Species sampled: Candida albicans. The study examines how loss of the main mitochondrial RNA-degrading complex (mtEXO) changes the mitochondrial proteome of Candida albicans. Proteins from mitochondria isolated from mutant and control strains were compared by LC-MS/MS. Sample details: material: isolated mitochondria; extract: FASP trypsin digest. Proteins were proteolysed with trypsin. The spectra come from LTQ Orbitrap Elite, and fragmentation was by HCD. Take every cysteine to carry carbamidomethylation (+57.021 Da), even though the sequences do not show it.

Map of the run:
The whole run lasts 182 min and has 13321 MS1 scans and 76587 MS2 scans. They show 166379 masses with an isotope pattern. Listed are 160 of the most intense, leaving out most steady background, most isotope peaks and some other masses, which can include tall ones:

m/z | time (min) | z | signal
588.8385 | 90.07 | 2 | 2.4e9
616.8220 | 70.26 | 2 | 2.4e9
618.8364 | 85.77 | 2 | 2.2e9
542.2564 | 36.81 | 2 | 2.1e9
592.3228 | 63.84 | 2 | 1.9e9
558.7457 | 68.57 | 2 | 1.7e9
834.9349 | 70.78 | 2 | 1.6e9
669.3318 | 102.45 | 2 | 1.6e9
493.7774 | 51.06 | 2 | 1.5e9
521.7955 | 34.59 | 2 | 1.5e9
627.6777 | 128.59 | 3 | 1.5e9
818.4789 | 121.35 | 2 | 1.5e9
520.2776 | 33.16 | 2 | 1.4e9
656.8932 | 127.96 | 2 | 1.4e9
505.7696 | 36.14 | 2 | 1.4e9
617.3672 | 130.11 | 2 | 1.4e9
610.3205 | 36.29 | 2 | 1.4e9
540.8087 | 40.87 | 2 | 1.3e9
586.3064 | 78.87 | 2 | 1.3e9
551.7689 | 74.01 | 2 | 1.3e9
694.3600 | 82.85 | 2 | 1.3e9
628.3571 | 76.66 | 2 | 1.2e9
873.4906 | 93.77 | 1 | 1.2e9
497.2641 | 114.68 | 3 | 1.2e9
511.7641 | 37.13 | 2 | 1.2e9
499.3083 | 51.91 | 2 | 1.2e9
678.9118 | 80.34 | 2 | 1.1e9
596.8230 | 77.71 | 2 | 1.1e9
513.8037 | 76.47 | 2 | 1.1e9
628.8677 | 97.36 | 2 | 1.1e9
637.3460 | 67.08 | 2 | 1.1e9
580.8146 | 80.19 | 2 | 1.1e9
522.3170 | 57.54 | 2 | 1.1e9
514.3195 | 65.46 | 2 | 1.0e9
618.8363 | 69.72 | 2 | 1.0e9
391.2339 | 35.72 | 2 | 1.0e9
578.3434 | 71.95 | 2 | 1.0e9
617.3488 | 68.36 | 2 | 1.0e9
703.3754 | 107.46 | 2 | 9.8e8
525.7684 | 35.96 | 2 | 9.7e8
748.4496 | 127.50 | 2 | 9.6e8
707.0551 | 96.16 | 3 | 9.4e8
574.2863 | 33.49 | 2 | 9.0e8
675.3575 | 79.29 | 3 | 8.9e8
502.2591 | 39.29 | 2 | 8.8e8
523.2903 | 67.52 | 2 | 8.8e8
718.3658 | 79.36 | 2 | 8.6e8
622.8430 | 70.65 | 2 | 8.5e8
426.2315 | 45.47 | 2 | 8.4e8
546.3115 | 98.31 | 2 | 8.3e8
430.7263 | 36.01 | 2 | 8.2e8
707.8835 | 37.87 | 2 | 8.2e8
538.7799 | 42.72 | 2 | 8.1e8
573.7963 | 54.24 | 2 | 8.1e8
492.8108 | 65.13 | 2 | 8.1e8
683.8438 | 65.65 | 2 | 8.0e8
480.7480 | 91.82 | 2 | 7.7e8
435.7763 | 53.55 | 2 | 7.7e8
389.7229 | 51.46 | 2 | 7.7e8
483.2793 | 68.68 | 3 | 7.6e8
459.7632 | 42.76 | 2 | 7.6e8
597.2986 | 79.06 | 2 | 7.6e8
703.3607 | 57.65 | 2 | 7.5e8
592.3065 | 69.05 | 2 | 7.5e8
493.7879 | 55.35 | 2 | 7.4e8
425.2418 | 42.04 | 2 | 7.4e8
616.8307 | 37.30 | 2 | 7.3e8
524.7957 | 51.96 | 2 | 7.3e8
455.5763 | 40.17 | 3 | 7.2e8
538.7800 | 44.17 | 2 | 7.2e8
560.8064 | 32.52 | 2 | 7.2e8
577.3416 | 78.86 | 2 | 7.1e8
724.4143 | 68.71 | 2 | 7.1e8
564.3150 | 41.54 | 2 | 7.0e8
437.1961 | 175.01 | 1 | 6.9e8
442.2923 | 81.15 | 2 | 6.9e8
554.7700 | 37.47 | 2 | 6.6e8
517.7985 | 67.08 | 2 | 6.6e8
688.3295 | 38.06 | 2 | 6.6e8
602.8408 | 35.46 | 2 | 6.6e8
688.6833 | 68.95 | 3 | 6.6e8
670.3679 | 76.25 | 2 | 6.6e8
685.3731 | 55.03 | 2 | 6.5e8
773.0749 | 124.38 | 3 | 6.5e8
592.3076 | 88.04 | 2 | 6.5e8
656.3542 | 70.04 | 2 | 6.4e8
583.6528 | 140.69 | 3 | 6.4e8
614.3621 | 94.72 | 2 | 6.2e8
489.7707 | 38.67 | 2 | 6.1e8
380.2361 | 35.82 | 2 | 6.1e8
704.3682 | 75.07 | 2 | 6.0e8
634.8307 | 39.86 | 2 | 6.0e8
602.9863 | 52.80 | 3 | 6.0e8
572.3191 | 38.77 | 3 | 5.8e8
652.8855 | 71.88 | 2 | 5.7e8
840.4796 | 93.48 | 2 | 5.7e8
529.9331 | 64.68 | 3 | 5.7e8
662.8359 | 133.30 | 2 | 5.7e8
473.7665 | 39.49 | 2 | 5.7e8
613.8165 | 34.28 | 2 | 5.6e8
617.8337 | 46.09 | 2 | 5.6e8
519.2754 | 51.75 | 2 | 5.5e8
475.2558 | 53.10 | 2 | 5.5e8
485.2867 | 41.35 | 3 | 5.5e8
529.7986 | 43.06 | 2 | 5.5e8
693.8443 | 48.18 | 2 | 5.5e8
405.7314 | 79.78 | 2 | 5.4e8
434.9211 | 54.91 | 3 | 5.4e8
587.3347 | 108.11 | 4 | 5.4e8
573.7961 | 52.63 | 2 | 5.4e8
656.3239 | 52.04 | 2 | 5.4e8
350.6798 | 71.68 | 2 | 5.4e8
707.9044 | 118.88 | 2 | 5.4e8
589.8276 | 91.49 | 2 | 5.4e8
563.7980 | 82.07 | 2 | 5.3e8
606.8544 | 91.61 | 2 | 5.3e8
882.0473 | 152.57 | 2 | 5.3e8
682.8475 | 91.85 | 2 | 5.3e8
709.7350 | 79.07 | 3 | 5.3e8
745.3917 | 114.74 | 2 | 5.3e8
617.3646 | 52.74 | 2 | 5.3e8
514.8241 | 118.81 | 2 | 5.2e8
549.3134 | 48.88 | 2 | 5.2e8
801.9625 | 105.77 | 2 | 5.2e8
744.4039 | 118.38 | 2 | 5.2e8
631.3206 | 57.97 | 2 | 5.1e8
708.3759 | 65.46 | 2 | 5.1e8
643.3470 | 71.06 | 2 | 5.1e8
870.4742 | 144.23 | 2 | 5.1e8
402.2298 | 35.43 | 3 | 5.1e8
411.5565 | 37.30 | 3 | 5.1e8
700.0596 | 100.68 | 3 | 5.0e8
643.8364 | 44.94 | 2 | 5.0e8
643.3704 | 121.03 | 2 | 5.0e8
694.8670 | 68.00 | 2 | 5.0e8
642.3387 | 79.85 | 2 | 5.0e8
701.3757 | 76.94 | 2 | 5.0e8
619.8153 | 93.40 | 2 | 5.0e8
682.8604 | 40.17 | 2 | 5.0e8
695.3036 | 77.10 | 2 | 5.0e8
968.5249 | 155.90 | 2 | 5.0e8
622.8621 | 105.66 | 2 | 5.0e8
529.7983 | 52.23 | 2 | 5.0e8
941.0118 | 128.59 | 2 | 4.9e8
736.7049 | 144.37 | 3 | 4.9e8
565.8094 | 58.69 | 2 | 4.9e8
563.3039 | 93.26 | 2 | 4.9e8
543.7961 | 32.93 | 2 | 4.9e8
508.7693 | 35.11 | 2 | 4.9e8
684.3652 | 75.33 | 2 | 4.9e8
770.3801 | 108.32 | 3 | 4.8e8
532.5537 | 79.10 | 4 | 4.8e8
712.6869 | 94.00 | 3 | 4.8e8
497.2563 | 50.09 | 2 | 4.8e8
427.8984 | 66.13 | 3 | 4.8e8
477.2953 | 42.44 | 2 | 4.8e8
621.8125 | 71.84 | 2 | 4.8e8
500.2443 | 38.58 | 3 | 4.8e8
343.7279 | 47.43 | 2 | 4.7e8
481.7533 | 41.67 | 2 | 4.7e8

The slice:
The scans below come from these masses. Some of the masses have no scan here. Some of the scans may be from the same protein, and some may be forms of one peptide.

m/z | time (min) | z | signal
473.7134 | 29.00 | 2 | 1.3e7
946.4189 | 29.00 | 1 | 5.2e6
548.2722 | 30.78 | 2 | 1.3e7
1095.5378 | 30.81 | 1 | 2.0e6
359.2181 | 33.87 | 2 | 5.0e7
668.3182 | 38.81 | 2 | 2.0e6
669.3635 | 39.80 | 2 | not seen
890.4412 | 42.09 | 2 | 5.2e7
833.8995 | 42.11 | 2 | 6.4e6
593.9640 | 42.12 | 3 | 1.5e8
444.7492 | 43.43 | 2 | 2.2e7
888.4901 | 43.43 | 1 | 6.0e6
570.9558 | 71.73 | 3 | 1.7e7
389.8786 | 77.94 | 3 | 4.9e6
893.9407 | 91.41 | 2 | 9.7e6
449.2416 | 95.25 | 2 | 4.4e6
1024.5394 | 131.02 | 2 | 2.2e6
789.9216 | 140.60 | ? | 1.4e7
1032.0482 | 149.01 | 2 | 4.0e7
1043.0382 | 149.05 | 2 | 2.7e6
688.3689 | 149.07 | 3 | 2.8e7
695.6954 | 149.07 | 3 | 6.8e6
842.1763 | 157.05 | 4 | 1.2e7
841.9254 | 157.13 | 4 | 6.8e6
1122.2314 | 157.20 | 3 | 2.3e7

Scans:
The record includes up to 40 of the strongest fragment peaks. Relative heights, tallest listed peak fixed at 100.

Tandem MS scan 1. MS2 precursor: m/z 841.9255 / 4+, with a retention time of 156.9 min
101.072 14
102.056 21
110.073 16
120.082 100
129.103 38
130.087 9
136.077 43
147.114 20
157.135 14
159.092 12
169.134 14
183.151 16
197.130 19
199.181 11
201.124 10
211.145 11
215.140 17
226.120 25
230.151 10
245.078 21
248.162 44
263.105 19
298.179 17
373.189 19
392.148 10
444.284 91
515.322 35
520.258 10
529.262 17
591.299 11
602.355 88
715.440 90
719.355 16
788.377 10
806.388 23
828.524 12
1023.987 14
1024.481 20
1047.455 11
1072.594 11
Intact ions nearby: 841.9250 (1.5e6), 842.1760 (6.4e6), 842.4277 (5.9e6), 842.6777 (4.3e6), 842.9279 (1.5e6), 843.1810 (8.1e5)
Proposed peptide: FPQFAQSPTASSIYDKYDVFDEILSAPVTK 90%
Protein: Dihydrolipoamide dehydrogenase-binding protein of pyruvate dehydrogenase complex (PDX1, Q5AKV6)
Matched peaks:
101.072 14 immonium Q
102.056 21 immonium E
110.073 16 ?
120.082 100 immonium F
129.103 38 y1-H2O
130.087 9 y1-NH3
136.077 43 immonium Y
147.114 20 y1
157.135 14 ?
159.092 12 ?
169.134 14 internal PV-CO
183.151 16 ?
197.130 19 internal PV
199.181 11 ?
201.124 10 internal SI
211.145 11 ?
215.140 17 ?
226.120 25 internal PQ
230.151 10 y2-H2O
245.078 21 internal DE
248.162 44 y2
263.105 19 internal FD
298.179 17 internal PVT
373.189 19 b3
392.148 10 internal FDE
444.284 91 y4
515.322 35 y5
520.258 10 b4
529.262 17 ?
591.299 11 b5
602.355 88 y6
715.440 90 y7
719.355 16 b6
788.377 10 b7-H2O
806.388 23 b7
828.524 12 y8
1023.987 14 b18++
1024.481 20 b18++ isotope
1047.455 11 ?
1072.594 11 y10

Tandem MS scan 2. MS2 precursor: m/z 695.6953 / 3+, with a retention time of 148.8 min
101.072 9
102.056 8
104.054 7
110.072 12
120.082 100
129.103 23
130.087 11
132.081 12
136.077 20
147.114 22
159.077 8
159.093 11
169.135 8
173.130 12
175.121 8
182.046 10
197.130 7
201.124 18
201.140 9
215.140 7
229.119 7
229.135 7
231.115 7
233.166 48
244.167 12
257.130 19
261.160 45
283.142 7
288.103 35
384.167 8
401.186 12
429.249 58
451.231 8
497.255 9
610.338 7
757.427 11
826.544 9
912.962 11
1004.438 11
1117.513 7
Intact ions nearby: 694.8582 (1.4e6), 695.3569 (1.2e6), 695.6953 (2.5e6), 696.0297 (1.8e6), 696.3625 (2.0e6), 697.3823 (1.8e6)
Proposed peptide: LFVENFENSLLSQIPANK, carrying a sodium ion in place of a proton (+21.982 Da) at an undetermined site 40%
Protein: Dihydrolipoamide dehydrogenase-binding protein of pyruvate dehydrogenase complex (PDX1, Q5AKV6), if the peptide is right
Matched peaks:
101.072 9 immonium Q
102.056 8 immonium E
104.054 7 ?
110.072 12 ?
120.082 100 immonium F
129.103 23 y1-H2O
130.087 11 y1-NH3
132.081 12 ?
136.077 20 ?
147.114 22 y1
159.077 8 ?
159.093 11 ?
169.135 8 ?
173.130 12 internal SL-CO
175.121 8 ?
182.046 10 ?
197.130 7 ?
201.124 18 internal SL
201.140 9 ?
215.140 7 ?
229.119 7 internal VE
229.135 7 ?
231.115 7 ?
233.166 48 a2
244.167 12 ?
257.130 19 ?
261.160 45 b2
283.142 7 internal PAN
288.103 35 ?
384.167 8 ?
401.186 12 ?
429.249 58 y4
451.231 8 ?
497.255 9 ?
610.338 7 ?
757.427 11 y7
826.544 9 ?
912.962 11 y16++
1004.438 11 ?
1117.513 7 ?

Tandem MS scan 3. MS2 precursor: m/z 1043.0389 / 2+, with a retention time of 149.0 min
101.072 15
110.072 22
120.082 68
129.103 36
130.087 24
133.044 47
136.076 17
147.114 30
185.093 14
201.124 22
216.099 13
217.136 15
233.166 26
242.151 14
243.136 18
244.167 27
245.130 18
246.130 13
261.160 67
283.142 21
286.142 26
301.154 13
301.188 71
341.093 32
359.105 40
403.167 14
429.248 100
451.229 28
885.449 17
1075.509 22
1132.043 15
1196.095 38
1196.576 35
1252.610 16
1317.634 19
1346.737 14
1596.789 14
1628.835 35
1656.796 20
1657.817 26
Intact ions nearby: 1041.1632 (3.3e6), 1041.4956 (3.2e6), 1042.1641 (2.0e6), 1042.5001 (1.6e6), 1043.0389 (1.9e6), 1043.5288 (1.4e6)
Proposed peptide: unassigned

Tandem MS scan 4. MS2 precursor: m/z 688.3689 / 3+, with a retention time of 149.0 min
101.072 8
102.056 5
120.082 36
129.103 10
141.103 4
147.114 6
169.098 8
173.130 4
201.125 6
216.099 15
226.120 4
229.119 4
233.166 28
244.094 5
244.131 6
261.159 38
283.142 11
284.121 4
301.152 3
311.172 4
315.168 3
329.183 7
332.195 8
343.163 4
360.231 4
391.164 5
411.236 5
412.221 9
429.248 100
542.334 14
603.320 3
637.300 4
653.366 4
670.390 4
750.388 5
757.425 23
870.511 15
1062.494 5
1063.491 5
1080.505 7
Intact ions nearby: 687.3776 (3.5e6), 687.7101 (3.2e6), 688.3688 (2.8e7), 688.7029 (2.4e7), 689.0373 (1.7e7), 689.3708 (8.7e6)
Proposed peptide: LFVENFENSLLSQIPANK 98%
Protein: Dihydrolipoamide dehydrogenase-binding protein of pyruvate dehydrogenase complex (PDX1, Q5AKV6)
Matched peaks:
101.072 8 immonium Q
102.056 5 immonium E
120.082 36 immonium F
129.103 10 y1-H2O
141.103 4 internal PA-CO
147.114 6 y1
169.098 8 internal PA
173.130 4 internal SL-CO
201.125 6 internal SL
216.099 15 internal SQ
226.120 4 ?
229.119 4 internal VE
233.166 28 a2
244.094 5 internal EN
244.131 6 y2-NH3
261.159 38 b2
283.142 11 internal PAN
284.121 4 ?
301.152 3 ?
311.172 4 internal LSQ-H2O
315.168 3 y3-NH3
329.183 7 internal LSQ
332.195 8 y3
343.163 4 internal VEN
360.231 4 b3
391.164 5 internal ENF
411.236 5 y4-H2O
412.221 9 y4-NH3
429.248 100 y4
542.334 14 y5
603.320 3 b5
637.300 4 ?
653.366 4 y6-NH3
670.390 4 y6
750.388 5 b6
757.425 23 y7
870.511 15 y8
1062.494 5 b9-H2O
1063.491 5 b9-H2O isotope
1080.505 7 b9

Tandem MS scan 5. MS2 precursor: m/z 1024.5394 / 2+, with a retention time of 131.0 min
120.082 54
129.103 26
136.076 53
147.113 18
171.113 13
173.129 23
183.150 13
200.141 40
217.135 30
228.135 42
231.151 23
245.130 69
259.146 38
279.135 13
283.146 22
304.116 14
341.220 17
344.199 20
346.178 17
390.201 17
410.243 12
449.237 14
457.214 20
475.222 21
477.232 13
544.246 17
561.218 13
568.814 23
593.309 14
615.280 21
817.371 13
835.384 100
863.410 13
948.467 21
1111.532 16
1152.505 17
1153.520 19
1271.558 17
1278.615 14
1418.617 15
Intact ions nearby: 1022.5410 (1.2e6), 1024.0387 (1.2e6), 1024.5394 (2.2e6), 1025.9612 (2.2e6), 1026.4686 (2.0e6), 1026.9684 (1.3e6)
Proposed peptide: NILSVELTSNLGEDISQSK as its M+1 isotope 90%
Protein: Dihydrolipoamide dehydrogenase-binding protein of pyruvate dehydrogenase complex (PDX1, Q5AKV6)
Matched peaks:
120.082 54 ?
129.103 26 y1-H2O
136.076 53 ?
147.113 18 y1
171.113 13 ?
173.129 23 ?
183.150 13 ?
200.141 40 a2
217.135 30 ?
228.135 42 b2
231.151 23 ?
245.130 69 ?
259.146 38 ?
279.135 13 ?
283.146 22 ?
304.116 14 ?
341.220 17 b3
344.199 20 ?
346.178 17 ?
390.201 17 ?
410.243 12 b4-H2O
449.237 14 y4
457.214 20 ?
475.222 21 ?
477.232 13 ?
544.246 17 ?
561.218 13 ?
568.814 23 ?
593.309 14 ?
615.280 21 ?
817.371 13 ?
835.384 100 ?
863.410 13 y8
948.467 21 ?
1111.532 16 ?
1152.505 17 ?
1153.520 19 ?
1271.558 17 ?
1278.615 14 y12
1418.617 15 ?

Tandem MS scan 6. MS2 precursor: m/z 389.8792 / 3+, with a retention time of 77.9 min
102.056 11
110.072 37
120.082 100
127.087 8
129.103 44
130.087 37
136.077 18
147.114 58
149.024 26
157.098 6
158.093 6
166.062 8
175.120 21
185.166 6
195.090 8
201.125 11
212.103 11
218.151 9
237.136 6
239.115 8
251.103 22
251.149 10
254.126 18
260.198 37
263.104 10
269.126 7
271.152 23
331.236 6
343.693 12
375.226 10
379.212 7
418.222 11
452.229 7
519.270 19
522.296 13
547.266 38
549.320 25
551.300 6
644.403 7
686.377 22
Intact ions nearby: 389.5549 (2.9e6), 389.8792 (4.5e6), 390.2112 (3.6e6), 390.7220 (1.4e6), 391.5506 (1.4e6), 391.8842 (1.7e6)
Proposed peptide: NRFEVFDIK 99%
Protein: Dihydrolipoamide dehydrogenase-binding protein of pyruvate dehydrogenase complex (PDX1, Q5AKV6)
Matched peaks:
102.056 11 immonium E
110.072 37 ?
120.082 100 immonium F
127.087 8 ?
129.103 44 y1-H2O
130.087 37 y1-NH3
136.077 18 ?
147.114 58 y1
149.024 26 ?
157.098 6 ?
158.093 6 ?
166.062 8 ?
175.120 21 ?
185.166 6 ?
195.090 8 ?
201.125 11 ?
212.103 11 ?
218.151 9 ?
237.136 6 ?
239.115 8 ?
251.103 22 ?
251.149 10 ?
254.126 18 b2-NH3
260.198 37 y2
263.104 10 internal FD
269.126 7 ?
271.152 23 b2
331.236 6 ?
343.693 12 ?
375.226 10 y3
379.212 7 ?
418.222 11 b3
452.229 7 ?
519.270 19 a4
522.296 13 y4
547.266 38 b4
549.320 25 ?
551.300 6 ?
644.403 7 ?
686.377 22 ?

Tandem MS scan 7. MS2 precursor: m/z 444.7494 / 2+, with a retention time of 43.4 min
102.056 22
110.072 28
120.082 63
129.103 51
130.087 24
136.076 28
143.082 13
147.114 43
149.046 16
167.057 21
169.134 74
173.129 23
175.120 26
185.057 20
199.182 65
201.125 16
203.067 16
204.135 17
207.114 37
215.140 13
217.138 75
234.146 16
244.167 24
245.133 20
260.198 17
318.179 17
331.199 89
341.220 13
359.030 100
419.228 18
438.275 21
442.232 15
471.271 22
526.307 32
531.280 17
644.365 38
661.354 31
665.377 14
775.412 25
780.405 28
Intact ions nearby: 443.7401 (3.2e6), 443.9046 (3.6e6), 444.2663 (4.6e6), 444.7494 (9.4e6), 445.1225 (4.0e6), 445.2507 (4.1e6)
Proposed peptide: IMLAEPSK 99%
Protein: Dihydrolipoamide dehydrogenase-binding protein of pyruvate dehydrogenase complex (PDX1, Q5AKV6)
Matched peaks:
102.056 22 immonium E
110.072 28 ?
120.082 63 ?
129.103 51 y1-H2O
130.087 24 y1-NH3
136.076 28 ?
143.082 13 ?
147.114 43 y1
149.046 16 ?
167.057 21 ?
169.134 74 ?
173.129 23 ?
175.120 26 ?
185.057 20 ?
199.182 65 ?
201.125 16 ?
203.067 16 ?
204.135 17 ?
207.114 37 ?
215.140 13 ?
217.138 75 a2
234.146 16 y2
244.167 24 ?
245.133 20 b2
260.198 17 ?
318.179 17 ?
331.199 89 y3
341.220 13 ?
359.030 100 ?
419.228 18 ?
438.275 21 ?
442.232 15 y4-H2O
471.271 22 ?
526.307 32 ?
531.280 17 y5
644.365 38 y6
661.354 31 ?
665.377 14 ?
775.412 25 y7
780.405 28 ?

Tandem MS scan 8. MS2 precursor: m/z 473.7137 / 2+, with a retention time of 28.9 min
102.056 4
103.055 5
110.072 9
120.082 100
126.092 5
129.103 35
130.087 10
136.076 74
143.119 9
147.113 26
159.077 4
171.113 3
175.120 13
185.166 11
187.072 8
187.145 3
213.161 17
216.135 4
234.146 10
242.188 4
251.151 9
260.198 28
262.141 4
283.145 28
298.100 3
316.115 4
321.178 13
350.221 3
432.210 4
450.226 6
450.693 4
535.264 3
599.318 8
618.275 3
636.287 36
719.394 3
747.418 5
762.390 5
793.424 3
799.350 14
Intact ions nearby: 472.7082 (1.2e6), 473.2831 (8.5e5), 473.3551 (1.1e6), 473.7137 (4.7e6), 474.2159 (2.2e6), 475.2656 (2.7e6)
Proposed peptide: FYGEESSK 99%
Protein: Dihydrolipoamide dehydrogenase-binding protein of pyruvate dehydrogenase complex (PDX1, Q5AKV6)
Matched peaks:
102.056 4 immonium E
103.055 5 ?
110.072 9 ?
120.082 100 immonium F
126.092 5 ?
129.103 35 y1-H2O
130.087 10 y1-NH3
136.076 74 immonium Y
143.119 9 ?
147.113 26 y1
159.077 4 internal GE-CO
171.113 3 ?
175.120 13 ?
185.166 11 ?
187.072 8 internal GE
187.145 3 ?
213.161 17 ?
216.135 4 y2-H2O
234.146 10 y2
242.188 4 ?
251.151 9 ?
260.198 28 ?
262.141 4 ?
283.145 28 a2
298.100 3 ?
316.115 4 internal GEE
321.178 13 y3
350.221 3 ?
432.210 4 y4-H2O
450.226 6 y4
450.693 4 ?
535.264 3 ?
599.318 8 ?
618.275 3 y6-H2O
636.287 36 y6
719.394 3 ?
747.418 5 ?
762.390 5 ?
793.424 3 ?
799.350 14 y7

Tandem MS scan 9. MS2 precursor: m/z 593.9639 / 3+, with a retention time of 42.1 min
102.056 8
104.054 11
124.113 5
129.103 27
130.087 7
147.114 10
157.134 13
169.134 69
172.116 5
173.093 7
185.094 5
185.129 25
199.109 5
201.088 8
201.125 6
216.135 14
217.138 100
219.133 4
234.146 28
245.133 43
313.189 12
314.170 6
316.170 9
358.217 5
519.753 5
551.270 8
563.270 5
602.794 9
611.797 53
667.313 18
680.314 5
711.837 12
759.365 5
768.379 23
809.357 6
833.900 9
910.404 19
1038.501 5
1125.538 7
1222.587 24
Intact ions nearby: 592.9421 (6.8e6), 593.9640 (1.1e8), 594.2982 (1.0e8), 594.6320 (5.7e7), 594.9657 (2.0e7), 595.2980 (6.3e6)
Compared with scan 7, this peptide measures about 891.39 Da heavier. Recurring here: that scan's b2, y1 and y2. Moved by the same mass: that scan's y3 to 1222.587 (y11 here).
Proposed peptide: IMLAEPSKTEESTESK 99%
Protein: Dihydrolipoamide dehydrogenase-binding protein of pyruvate dehydrogenase complex (PDX1, Q5AKV6)
Matched peaks:
102.056 8 immonium E
104.054 11 immonium M
124.113 5 ?
129.103 27 y1-H2O
130.087 7 y1-NH3
147.114 10 y1
157.134 13 internal LA-CO
169.134 69 ?
172.116 5 ?
173.093 7 y3-H2O++
185.094 5 internal PS
185.129 25 internal LA
199.109 5 ?
201.088 8 internal AE
201.125 6 ?
216.135 14 y2-H2O
217.138 100 a2
219.133 4 ?
234.146 28 y2
245.133 43 b2
313.189 12 internal PSK
314.170 6 internal LAE
316.170 9 internal MLA
358.217 5 b3
519.753 5 y9++
551.270 8 y5
563.270 5 y10++
602.794 9 y11-H2O++
611.797 53 y11++
667.313 18 y12-H2O++
680.314 5 y6
711.837 12 y13++
759.365 5 ?
768.379 23 y14++
809.357 6 y7
833.900 9 y15++
910.404 19 y8
1038.501 5 y9
1125.538 7 y10
1222.587 24 y11

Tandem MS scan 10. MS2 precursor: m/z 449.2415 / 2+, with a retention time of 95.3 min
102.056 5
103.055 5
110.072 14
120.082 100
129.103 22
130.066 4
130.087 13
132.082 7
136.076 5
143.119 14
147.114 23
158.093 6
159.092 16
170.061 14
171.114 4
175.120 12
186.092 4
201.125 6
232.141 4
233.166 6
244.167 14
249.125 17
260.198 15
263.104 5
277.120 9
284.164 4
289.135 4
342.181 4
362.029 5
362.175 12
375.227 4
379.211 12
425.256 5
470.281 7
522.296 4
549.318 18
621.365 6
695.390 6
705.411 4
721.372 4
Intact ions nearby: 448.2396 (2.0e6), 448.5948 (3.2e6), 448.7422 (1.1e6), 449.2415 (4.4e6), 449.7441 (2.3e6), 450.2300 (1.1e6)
Compared with scan 6, the neutral mass is about 270.15 Da lighter. Recurring here: scan 6's y1, y2, y3 and y4. Moved by the same mass: that scan's b4 to 277.120 (b2 here).
Proposed peptide: FEVFDIK 99%
Protein: Dihydrolipoamide dehydrogenase-binding protein of pyruvate dehydrogenase complex (PDX1, Q5AKV6)
Matched peaks:
102.056 5 immonium E
103.055 5 ?
110.072 14 ?
120.082 100 immonium F
129.103 22 y1-H2O
130.066 4 ?
130.087 13 y1-NH3
132.082 7 ?
136.076 5 ?
143.119 14 ?
147.114 23 y1
158.093 6 ?
159.092 16 ?
170.061 14 ?
171.114 4 ?
175.120 12 ?
186.092 4 ?
201.125 6 ?
232.141 4 ?
233.166 6 ?
244.167 14 ?
249.125 17 a2
260.198 15 y2
263.104 5 internal FD
277.120 9 b2
284.164 4 ?
289.135 4 ?
342.181 4 ?
362.029 5 ?
362.175 12 internal VFD
375.227 4 y3
379.211 12 ?
425.256 5 ?
470.281 7 ?
522.296 4 y4
549.318 18 ?
621.365 6 y5
695.390 6 ?
705.411 4 ?
721.372 4 ?

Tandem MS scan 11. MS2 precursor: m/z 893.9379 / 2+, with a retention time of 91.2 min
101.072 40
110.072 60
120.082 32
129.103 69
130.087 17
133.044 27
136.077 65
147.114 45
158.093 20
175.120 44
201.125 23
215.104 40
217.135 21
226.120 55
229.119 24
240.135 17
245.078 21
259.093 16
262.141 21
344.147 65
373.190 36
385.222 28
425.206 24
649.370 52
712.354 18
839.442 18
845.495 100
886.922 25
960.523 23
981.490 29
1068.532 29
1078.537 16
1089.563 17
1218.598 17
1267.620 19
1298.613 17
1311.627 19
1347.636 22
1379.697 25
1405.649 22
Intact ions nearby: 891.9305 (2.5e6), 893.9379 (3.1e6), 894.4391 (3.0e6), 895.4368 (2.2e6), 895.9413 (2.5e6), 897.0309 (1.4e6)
Proposed peptide: FPQFAQSPTASSIYDK 99%
Protein: Dihydrolipoamide dehydrogenase-binding protein of pyruvate dehydrogenase complex (PDX1, Q5AKV6)
Matched peaks:
101.072 40 immonium Q
110.072 60 ?
120.082 32 immonium F
129.103 69 y1-H2O
130.087 17 y1-NH3
133.044 27 ?
136.077 65 immonium Y
147.114 45 y1
158.093 20 ?
175.120 44 ?
201.125 23 ?
215.104 40 ?
217.135 21 a2
226.120 55 ?
229.119 24 ?
240.135 17 ?
245.078 21 ?
259.093 16 ?
262.141 21 y2
344.147 65 ?
373.190 36 b3
385.222 28 ?
425.206 24 y3
649.370 52 ?
712.354 18 y6
839.442 18 ?
845.495 100 ?
886.922 25 ?
960.523 23 ?
981.490 29 y9
1068.532 29 y10
1078.537 16 ?
1089.563 17 ?
1218.598 17 ?
1267.620 19 y12
1298.613 17 ?
1311.627 19 ?
1347.636 22 ?
1379.697 25 ?
1405.649 22 ?

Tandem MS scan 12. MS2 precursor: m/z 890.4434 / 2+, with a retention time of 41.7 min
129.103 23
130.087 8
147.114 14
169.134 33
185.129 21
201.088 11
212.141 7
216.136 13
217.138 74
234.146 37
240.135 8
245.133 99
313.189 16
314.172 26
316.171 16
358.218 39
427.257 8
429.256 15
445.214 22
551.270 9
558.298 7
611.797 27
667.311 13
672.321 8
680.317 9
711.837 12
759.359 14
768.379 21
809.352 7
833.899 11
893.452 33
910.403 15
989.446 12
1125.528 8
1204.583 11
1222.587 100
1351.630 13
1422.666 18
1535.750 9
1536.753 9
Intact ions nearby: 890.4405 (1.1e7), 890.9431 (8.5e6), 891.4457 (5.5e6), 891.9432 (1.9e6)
Same neutral mass as scan 9, at another charge and at about the same time. Recurring here: scan 9's y7, y8, y10, y11, y11++, y13++, y14++ and y15++.
Proposed peptide: IMLAEPSKTEESTESK 99%
Protein: Dihydrolipoamide dehydrogenase-binding protein of pyruvate dehydrogenase complex (PDX1, Q5AKV6)
Matched peaks:
129.103 23 y1-H2O
130.087 8 y1-NH3
147.114 14 y1
169.134 33 ?
185.129 21 internal LA
201.088 11 internal AE
212.141 7 ?
216.136 13 y2-H2O
217.138 74 a2
234.146 37 y2
240.135 8 ?
245.133 99 b2
313.189 16 internal PSK
314.172 26 internal LAE
316.171 16 internal MLA
358.218 39 b3
427.257 8 ?
429.256 15 b4
445.214 22 internal MLAE
551.270 9 y5
558.298 7 b5
611.797 27 y11++
667.311 13 y12-H2O++
672.321 8 internal PSKTEE
680.317 9 y6
711.837 12 y13++
759.359 14 ?
768.379 21 y14++
809.352 7 y7
833.899 11 y15++
893.452 33 ?
910.403 15 y8
989.446 12 ?
1125.528 8 y10
1204.583 11 y11-H2O
1222.587 100 y11
1351.630 13 y12
1422.666 18 y13
1535.750 9 y14
1536.753 9 y14 isotope

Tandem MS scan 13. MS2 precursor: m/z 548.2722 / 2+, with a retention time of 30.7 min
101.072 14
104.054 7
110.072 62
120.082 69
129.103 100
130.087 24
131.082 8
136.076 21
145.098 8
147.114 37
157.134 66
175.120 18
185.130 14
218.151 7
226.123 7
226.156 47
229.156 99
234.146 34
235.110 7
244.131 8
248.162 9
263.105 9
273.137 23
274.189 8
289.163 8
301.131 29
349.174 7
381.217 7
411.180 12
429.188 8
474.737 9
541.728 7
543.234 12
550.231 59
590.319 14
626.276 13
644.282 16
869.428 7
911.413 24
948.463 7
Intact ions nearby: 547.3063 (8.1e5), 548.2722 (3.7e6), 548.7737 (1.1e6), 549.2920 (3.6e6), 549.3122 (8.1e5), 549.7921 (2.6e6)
Proposed peptide: FDDKLQDSK 99%
Protein: Dihydrolipoamide dehydrogenase-binding protein of pyruvate dehydrogenase complex (PDX1, Q5AKV6)
Matched peaks:
101.072 14 immonium Q
104.054 7 ?
110.072 62 ?
120.082 69 immonium F
129.103 100 y1-H2O
130.087 24 y1-NH3
131.082 8 ?
136.076 21 ?
145.098 8 ?
147.114 37 y1
157.134 66 ?
175.120 18 ?
185.130 14 ?
218.151 7 ?
226.123 7 ?
226.156 47 ?
229.156 99 ?
234.146 34 y2
235.110 7 a2
244.131 8 ?
248.162 9 ?
263.105 9 b2
273.137 23 ?
274.189 8 ?
289.163 8 ?
301.131 29 ?
349.174 7 y3
381.217 7 ?
411.180 12 ?
429.188 8 ?
474.737 9 y8++
541.728 7 ?
543.234 12 ?
550.231 59 ?
590.319 14 y5
626.276 13 ?
644.282 16 ?
869.428 7 ?
911.413 24 ?
948.463 7 y8

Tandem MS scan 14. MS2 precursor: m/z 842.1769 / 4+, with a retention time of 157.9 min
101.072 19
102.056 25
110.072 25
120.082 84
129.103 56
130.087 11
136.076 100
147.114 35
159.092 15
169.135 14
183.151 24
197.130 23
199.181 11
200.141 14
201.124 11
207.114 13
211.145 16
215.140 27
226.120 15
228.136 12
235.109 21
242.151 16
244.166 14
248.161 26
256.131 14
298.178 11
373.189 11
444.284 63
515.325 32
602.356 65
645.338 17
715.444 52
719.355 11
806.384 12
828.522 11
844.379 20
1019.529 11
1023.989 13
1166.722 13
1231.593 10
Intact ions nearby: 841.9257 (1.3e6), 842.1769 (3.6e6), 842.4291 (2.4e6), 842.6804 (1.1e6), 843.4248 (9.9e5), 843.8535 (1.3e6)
Proposed peptide: FPQFAQSPTASSIYDKYDVFDEILSAPVTK as its M+1 isotope 90%
Protein: Dihydrolipoamide dehydrogenase-binding protein of pyruvate dehydrogenase complex (PDX1, Q5AKV6)
Matched peaks:
101.072 19 immonium Q
102.056 25 immonium E
110.072 25 ?
120.082 84 immonium F
129.103 56 y1-H2O
130.087 11 y1-NH3
136.076 100 immonium Y
147.114 35 y1
159.092 15 ?
169.135 14 internal PV-CO
183.151 24 ?
197.130 23 internal PV
199.181 11 ?
200.141 14 ?
201.124 11 internal SI
207.114 13 ?
211.145 16 ?
215.140 27 ?
226.120 15 internal PQ
228.136 12 ?
235.109 21 ?
242.151 16 ?
244.166 14 ?
248.161 26 y2
256.131 14 internal SAP
298.178 11 internal PVT
373.189 11 b3
444.284 63 y4
515.325 32 y5
602.356 65 y6
645.338 17 ?
715.444 52 y7
719.355 11 b6
806.384 12 b7
828.522 11 y8
844.379 20 ?
1019.529 11 ?
1023.989 13 b18++
1166.722 13 ?
1231.593 10 b12-H2O

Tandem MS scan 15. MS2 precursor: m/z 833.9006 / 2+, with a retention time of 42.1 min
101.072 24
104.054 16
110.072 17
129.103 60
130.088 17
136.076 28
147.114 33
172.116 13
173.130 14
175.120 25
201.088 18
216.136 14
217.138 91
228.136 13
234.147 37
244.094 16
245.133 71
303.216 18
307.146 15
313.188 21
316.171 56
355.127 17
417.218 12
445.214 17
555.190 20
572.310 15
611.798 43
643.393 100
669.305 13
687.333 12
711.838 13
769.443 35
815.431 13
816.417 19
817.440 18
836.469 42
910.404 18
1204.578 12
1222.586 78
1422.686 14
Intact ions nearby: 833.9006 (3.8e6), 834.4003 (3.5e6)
Against scan 9, the neutral mass is about 113.08 Da lighter. The two peak together, so the shorter may have broken off the longer in the ion source. Recurring here: that scan's y1, y2, y8, y11, y11++ and y13++. Shifted by that mass: that scan's b3 to 245.133 (b2 here).
Proposed peptide: MLAEPSKTEESTESK 90%
Protein: Dihydrolipoamide dehydrogenase-binding protein of pyruvate dehydrogenase complex (PDX1, Q5AKV6)
Matched peaks:
101.072 24 ?
104.054 16 immonium M
110.072 17 ?
129.103 60 y1-H2O
130.088 17 y1-NH3
136.076 28 ?
147.114 33 y1
172.116 13 ?
173.130 14 ?
175.120 25 ?
201.088 18 internal AE
216.136 14 y2-H2O
217.138 91 a2
228.136 13 ?
234.147 37 y2
244.094 16 ?
245.133 71 b2
303.216 18 ?
307.146 15 ?
313.188 21 internal PSK
316.171 56 b3
355.127 17 ?
417.218 12 a4
445.214 17 b4
555.190 20 ?
572.310 15 ?
611.798 43 y11++
643.393 100 ?
669.305 13 ?
687.333 12 ?
711.838 13 y13++
769.443 35 ?
815.431 13 ?
816.417 19 ?
817.440 18 ?
836.469 42 ?
910.404 18 y8
1204.578 12 y11-H2O
1222.586 78 y11
1422.686 14 ?

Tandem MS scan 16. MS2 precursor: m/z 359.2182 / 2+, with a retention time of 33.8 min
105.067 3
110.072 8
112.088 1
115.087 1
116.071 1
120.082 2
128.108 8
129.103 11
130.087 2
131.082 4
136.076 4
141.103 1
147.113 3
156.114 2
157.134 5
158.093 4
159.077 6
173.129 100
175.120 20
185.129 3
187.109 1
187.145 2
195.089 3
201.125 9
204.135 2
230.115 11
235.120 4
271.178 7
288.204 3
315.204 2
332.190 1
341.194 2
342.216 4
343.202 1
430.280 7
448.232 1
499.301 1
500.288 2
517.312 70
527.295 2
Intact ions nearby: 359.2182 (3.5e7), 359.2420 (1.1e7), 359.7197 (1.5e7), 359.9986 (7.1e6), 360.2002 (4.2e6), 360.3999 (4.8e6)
Proposed peptide: SISAAIR 55%
Protein: Dihydrolipoamide dehydrogenase-binding protein of pyruvate dehydrogenase complex (PDX1, Q5AKV6), if the peptide is right
Matched peaks:
105.067 3 ?
110.072 8 ?
112.088 1 immonium R-NH3
115.087 1 ?
116.071 1 ?
120.082 2 ?
128.108 8 ?
129.103 11 ?
130.087 2 ?
131.082 4 internal SA-CO
136.076 4 ?
141.103 1 ?
147.113 3 ?
156.114 2 ?
157.134 5 internal AI-CO
158.093 4 y1-NH3
159.077 6 internal SA
173.129 100 a2
175.120 20 y1
185.129 3 internal AI
187.109 1 ?
187.145 2 ?
195.089 3 ?
201.125 9 b2
204.135 2 ?
230.115 11 internal SAA
235.120 4 ?
271.178 7 y2-NH3
288.204 3 y2
315.204 2 ?
332.190 1 ?
341.194 2 ?
342.216 4 y3-NH3
343.202 1 internal ISAA
430.280 7 y4
448.232 1 ?
499.301 1 y5-H2O
500.288 2 y5-NH3
517.312 70 y5
527.295 2 ?

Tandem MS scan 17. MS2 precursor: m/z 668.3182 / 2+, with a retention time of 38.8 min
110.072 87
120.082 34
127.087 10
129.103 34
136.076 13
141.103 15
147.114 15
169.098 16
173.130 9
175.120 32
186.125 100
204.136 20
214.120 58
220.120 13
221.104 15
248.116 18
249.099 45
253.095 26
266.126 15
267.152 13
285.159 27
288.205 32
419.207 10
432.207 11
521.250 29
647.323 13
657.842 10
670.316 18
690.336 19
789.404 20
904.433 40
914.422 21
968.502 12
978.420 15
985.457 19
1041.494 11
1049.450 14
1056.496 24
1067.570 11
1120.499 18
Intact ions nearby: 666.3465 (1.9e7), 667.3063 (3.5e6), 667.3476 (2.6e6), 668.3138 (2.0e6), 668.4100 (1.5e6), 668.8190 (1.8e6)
Proposed peptide: FFHDVTYNHR 99%
Protein: Rho family guanine nucleotide exchange factor (ROM2, Q5AH90)
Matched peaks:
110.072 87 immonium H
120.082 34 immonium F
127.087 10 ?
129.103 34 ?
136.076 13 immonium Y
141.103 15 ?
147.114 15 ?
169.098 16 ?
173.130 9 ?
175.120 32 y1
186.125 100 ?
204.136 20 ?
214.120 58 ?
220.120 13 ?
221.104 15 ?
248.116 18 ?
249.099 45 ?
253.095 26 ?
266.126 15 ?
267.152 13 a2
285.159 27 ?
288.205 32 ?
419.207 10 ?
432.207 11 b3
521.250 29 y8++
647.323 13 ?
657.842 10 ?
670.316 18 ?
690.336 19 y5
789.404 20 y6
904.433 40 y7
914.422 21 ?
968.502 12 ?
978.420 15 ?
985.457 19 ?
1041.494 11 y8
1049.450 14 ?
1056.496 24 ?
1067.570 11 ?
1120.499 18 ?

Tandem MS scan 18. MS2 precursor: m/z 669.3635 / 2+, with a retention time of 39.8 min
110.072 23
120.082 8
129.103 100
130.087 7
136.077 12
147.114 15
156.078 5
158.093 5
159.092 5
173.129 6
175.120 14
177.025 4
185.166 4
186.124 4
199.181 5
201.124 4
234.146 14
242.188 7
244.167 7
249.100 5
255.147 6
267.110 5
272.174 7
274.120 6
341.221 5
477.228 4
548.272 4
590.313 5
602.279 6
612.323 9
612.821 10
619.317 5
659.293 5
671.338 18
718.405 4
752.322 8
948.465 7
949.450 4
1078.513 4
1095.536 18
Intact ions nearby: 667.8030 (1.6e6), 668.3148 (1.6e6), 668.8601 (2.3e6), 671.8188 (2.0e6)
Proposed peptide: IKFDDKLQDSK as its M+1 isotope 99%
Protein: Dihydrolipoamide dehydrogenase-binding protein of pyruvate dehydrogenase complex (PDX1, Q5AKV6)
Matched peaks:
110.072 23 ?
120.082 8 immonium F
129.103 100 y1-H2O
130.087 7 y1-NH3
136.077 12 ?
147.114 15 y1
156.078 5 ?
158.093 5 ?
159.092 5 ?
173.129 6 ?
175.120 14 ?
177.025 4 ?
185.166 4 ?
186.124 4 ?
199.181 5 ?
201.124 4 ?
234.146 14 y2
242.188 7 b2
244.167 7 ?
249.100 5 ?
255.147 6 ?
267.110 5 ?
272.174 7 ?
274.120 6 ?
341.221 5 ?
477.228 4 y4
548.272 4 y9++
590.313 5 y5
602.279 6 b5-NH3
612.323 9 y10++
612.821 10 y10++ isotope
619.317 5 b5
659.293 5 ?
671.338 18 ?
718.405 4 y6
752.322 8 ?
948.465 7 y8
949.450 4 ?
1078.513 4 y9-NH3
1095.536 18 y9

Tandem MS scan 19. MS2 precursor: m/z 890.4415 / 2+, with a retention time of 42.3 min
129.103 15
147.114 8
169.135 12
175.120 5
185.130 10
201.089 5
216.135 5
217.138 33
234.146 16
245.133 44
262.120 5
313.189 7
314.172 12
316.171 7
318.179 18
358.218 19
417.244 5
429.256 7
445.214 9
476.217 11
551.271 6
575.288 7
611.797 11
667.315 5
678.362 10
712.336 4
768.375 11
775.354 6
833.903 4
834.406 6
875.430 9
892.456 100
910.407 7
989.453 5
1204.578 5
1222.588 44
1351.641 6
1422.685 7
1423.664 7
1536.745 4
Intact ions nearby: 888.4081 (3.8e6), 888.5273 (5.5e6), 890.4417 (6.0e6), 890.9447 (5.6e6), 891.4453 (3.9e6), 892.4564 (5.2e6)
Same neutral mass as scan 9, in a different charge state and at about the same time. The peaks in common include scan 9's y1, y2, y5, y8, y11, y11++, y14++ and y15++.
Proposed peptide: IMLAEPSKTEESTESK 99%
Protein: Dihydrolipoamide dehydrogenase-binding protein of pyruvate dehydrogenase complex (PDX1, Q5AKV6)
Matched peaks:
129.103 15 y1-H2O
147.114 8 y1
169.135 12 ?
175.120 5 ?
185.130 10 internal LA
201.089 5 internal AE
216.135 5 y2-H2O
217.138 33 a2
234.146 16 y2
245.133 44 b2
262.120 5 ?
313.189 7 internal PSK
314.172 12 internal LAE
316.171 7 internal MLA
318.179 18 ?
358.218 19 b3
417.244 5 ?
429.256 7 b4
445.214 9 internal MLAE
476.217 11 ?
551.271 6 y5
575.288 7 ?
611.797 11 y11++
667.315 5 y12-H2O++
678.362 10 ?
712.336 4 ?
768.375 11 y14++
775.354 6 ?
833.903 4 y15++
834.406 6 y15++ isotope
875.430 9 ?
892.456 100 ?
910.407 7 y8
989.453 5 ?
1204.578 5 y11-H2O
1222.588 44 y11
1351.641 6 y12
1422.685 7 ?
1423.664 7 ?
1536.745 4 ?

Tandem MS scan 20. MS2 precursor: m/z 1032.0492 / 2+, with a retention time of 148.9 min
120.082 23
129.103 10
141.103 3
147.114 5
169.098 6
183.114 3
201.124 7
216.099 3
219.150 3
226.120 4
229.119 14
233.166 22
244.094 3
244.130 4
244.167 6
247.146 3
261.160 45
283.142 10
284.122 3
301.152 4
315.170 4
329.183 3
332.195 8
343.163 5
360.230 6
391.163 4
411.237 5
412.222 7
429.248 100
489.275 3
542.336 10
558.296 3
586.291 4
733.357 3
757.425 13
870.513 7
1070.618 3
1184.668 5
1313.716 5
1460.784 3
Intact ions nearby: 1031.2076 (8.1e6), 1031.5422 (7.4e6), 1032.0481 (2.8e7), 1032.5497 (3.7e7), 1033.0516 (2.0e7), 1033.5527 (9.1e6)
The same neutral mass as scan 4, at another charge and at about the same time. The peaks in common include that scan's b2, b3, y1, y3, y4, y5, y7 and y8.
Proposed peptide: LFVENFENSLLSQIPANK 98%
Protein: Dihydrolipoamide dehydrogenase-binding protein of pyruvate dehydrogenase complex (PDX1, Q5AKV6)
Matched peaks:
120.082 23 immonium F
129.103 10 y1-H2O
141.103 3 internal PA-CO
147.114 5 y1
169.098 6 internal PA
183.114 3 internal SL-H2O
201.124 7 internal SL
216.099 3 internal SQ
219.150 3 internal FV-CO
226.120 4 ?
229.119 14 internal VE
233.166 22 a2
244.094 3 internal EN
244.130 4 y2-NH3
244.167 6 ?
247.146 3 internal FV
261.160 45 b2
283.142 10 internal PAN
284.122 3 ?
301.152 4 ?
315.170 4 y3-NH3
329.183 3 internal LSQ
332.195 8 y3
343.163 5 internal VEN
360.230 6 b3
391.163 4 internal ENF
411.237 5 y4-H2O
412.222 7 y4-NH3
429.248 100 y4
489.275 3 b4
542.336 10 y5
558.296 3 ?
586.291 4 b5-NH3
733.357 3 b6-NH3
757.425 13 y7
870.513 7 y8
1070.618 3 y10
1184.668 5 y11
1313.716 5 y12
1460.784 3 y13

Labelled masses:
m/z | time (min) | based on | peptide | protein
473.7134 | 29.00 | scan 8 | FYGEESSK | PDX1
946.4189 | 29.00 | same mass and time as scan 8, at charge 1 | FYGEESSK | PDX1
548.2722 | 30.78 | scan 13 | FDDKLQDSK | PDX1
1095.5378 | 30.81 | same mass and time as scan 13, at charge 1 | FDDKLQDSK | PDX1
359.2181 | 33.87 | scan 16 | SISAAIR (uncertain) | PDX1, if the peptide is right
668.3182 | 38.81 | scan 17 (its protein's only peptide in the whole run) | FFHDVTYNHR | ROM2 (rests on one peptide)
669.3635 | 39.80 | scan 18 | IKFDDKLQDSK as its M+1 isotope | PDX1
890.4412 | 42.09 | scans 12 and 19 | IMLAEPSKTEESTESK | PDX1
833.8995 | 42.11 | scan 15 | MLAEPSKTEESTESK | PDX1
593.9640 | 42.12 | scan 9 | IMLAEPSKTEESTESK | PDX1
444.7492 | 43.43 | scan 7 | IMLAEPSK | PDX1
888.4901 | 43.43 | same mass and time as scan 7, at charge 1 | IMLAEPSK | PDX1
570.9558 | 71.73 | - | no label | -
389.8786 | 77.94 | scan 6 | NRFEVFDIK | PDX1
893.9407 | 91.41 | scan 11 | FPQFAQSPTASSIYDK | PDX1
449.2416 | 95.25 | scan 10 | FEVFDIK | PDX1
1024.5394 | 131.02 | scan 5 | NILSVELTSNLGEDISQSK as its M+1 isotope | PDX1
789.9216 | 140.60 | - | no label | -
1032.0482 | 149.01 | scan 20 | LFVENFENSLLSQIPANK | PDX1
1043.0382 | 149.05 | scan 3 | no label | -
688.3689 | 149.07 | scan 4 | LFVENFENSLLSQIPANK | PDX1
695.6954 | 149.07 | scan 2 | LFVENFENSLLSQIPANK, carrying a sodium ion in place of a proton (+21.982 Da) at an undetermined site (only a guess) | PDX1, if the peptide is right
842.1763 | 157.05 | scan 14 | FPQFAQSPTASSIYDKYDVFDEILSAPVTK as its M+1 isotope | PDX1
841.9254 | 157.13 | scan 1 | FPQFAQSPTASSIYDKYDVFDEILSAPVTK | PDX1
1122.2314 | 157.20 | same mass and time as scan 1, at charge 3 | FPQFAQSPTASSIYDKYDVFDEILSAPVTK | PDX1

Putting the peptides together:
- Scans 1, 4, 5, 6, 7, 8, 9, 10, 11, 12, 13, 14, 15, 18, 19 and 20: 12 peptides of Dihydrolipoamide dehydrogenase-binding protein of pyruvate dehydrogenase complex (PDX1, Q5AKV6). These scans cover residues 232-247, 263-281, 302-340, 343-350 and 384-412 of its 417 residues. Scans 2 and 16 may belong here too.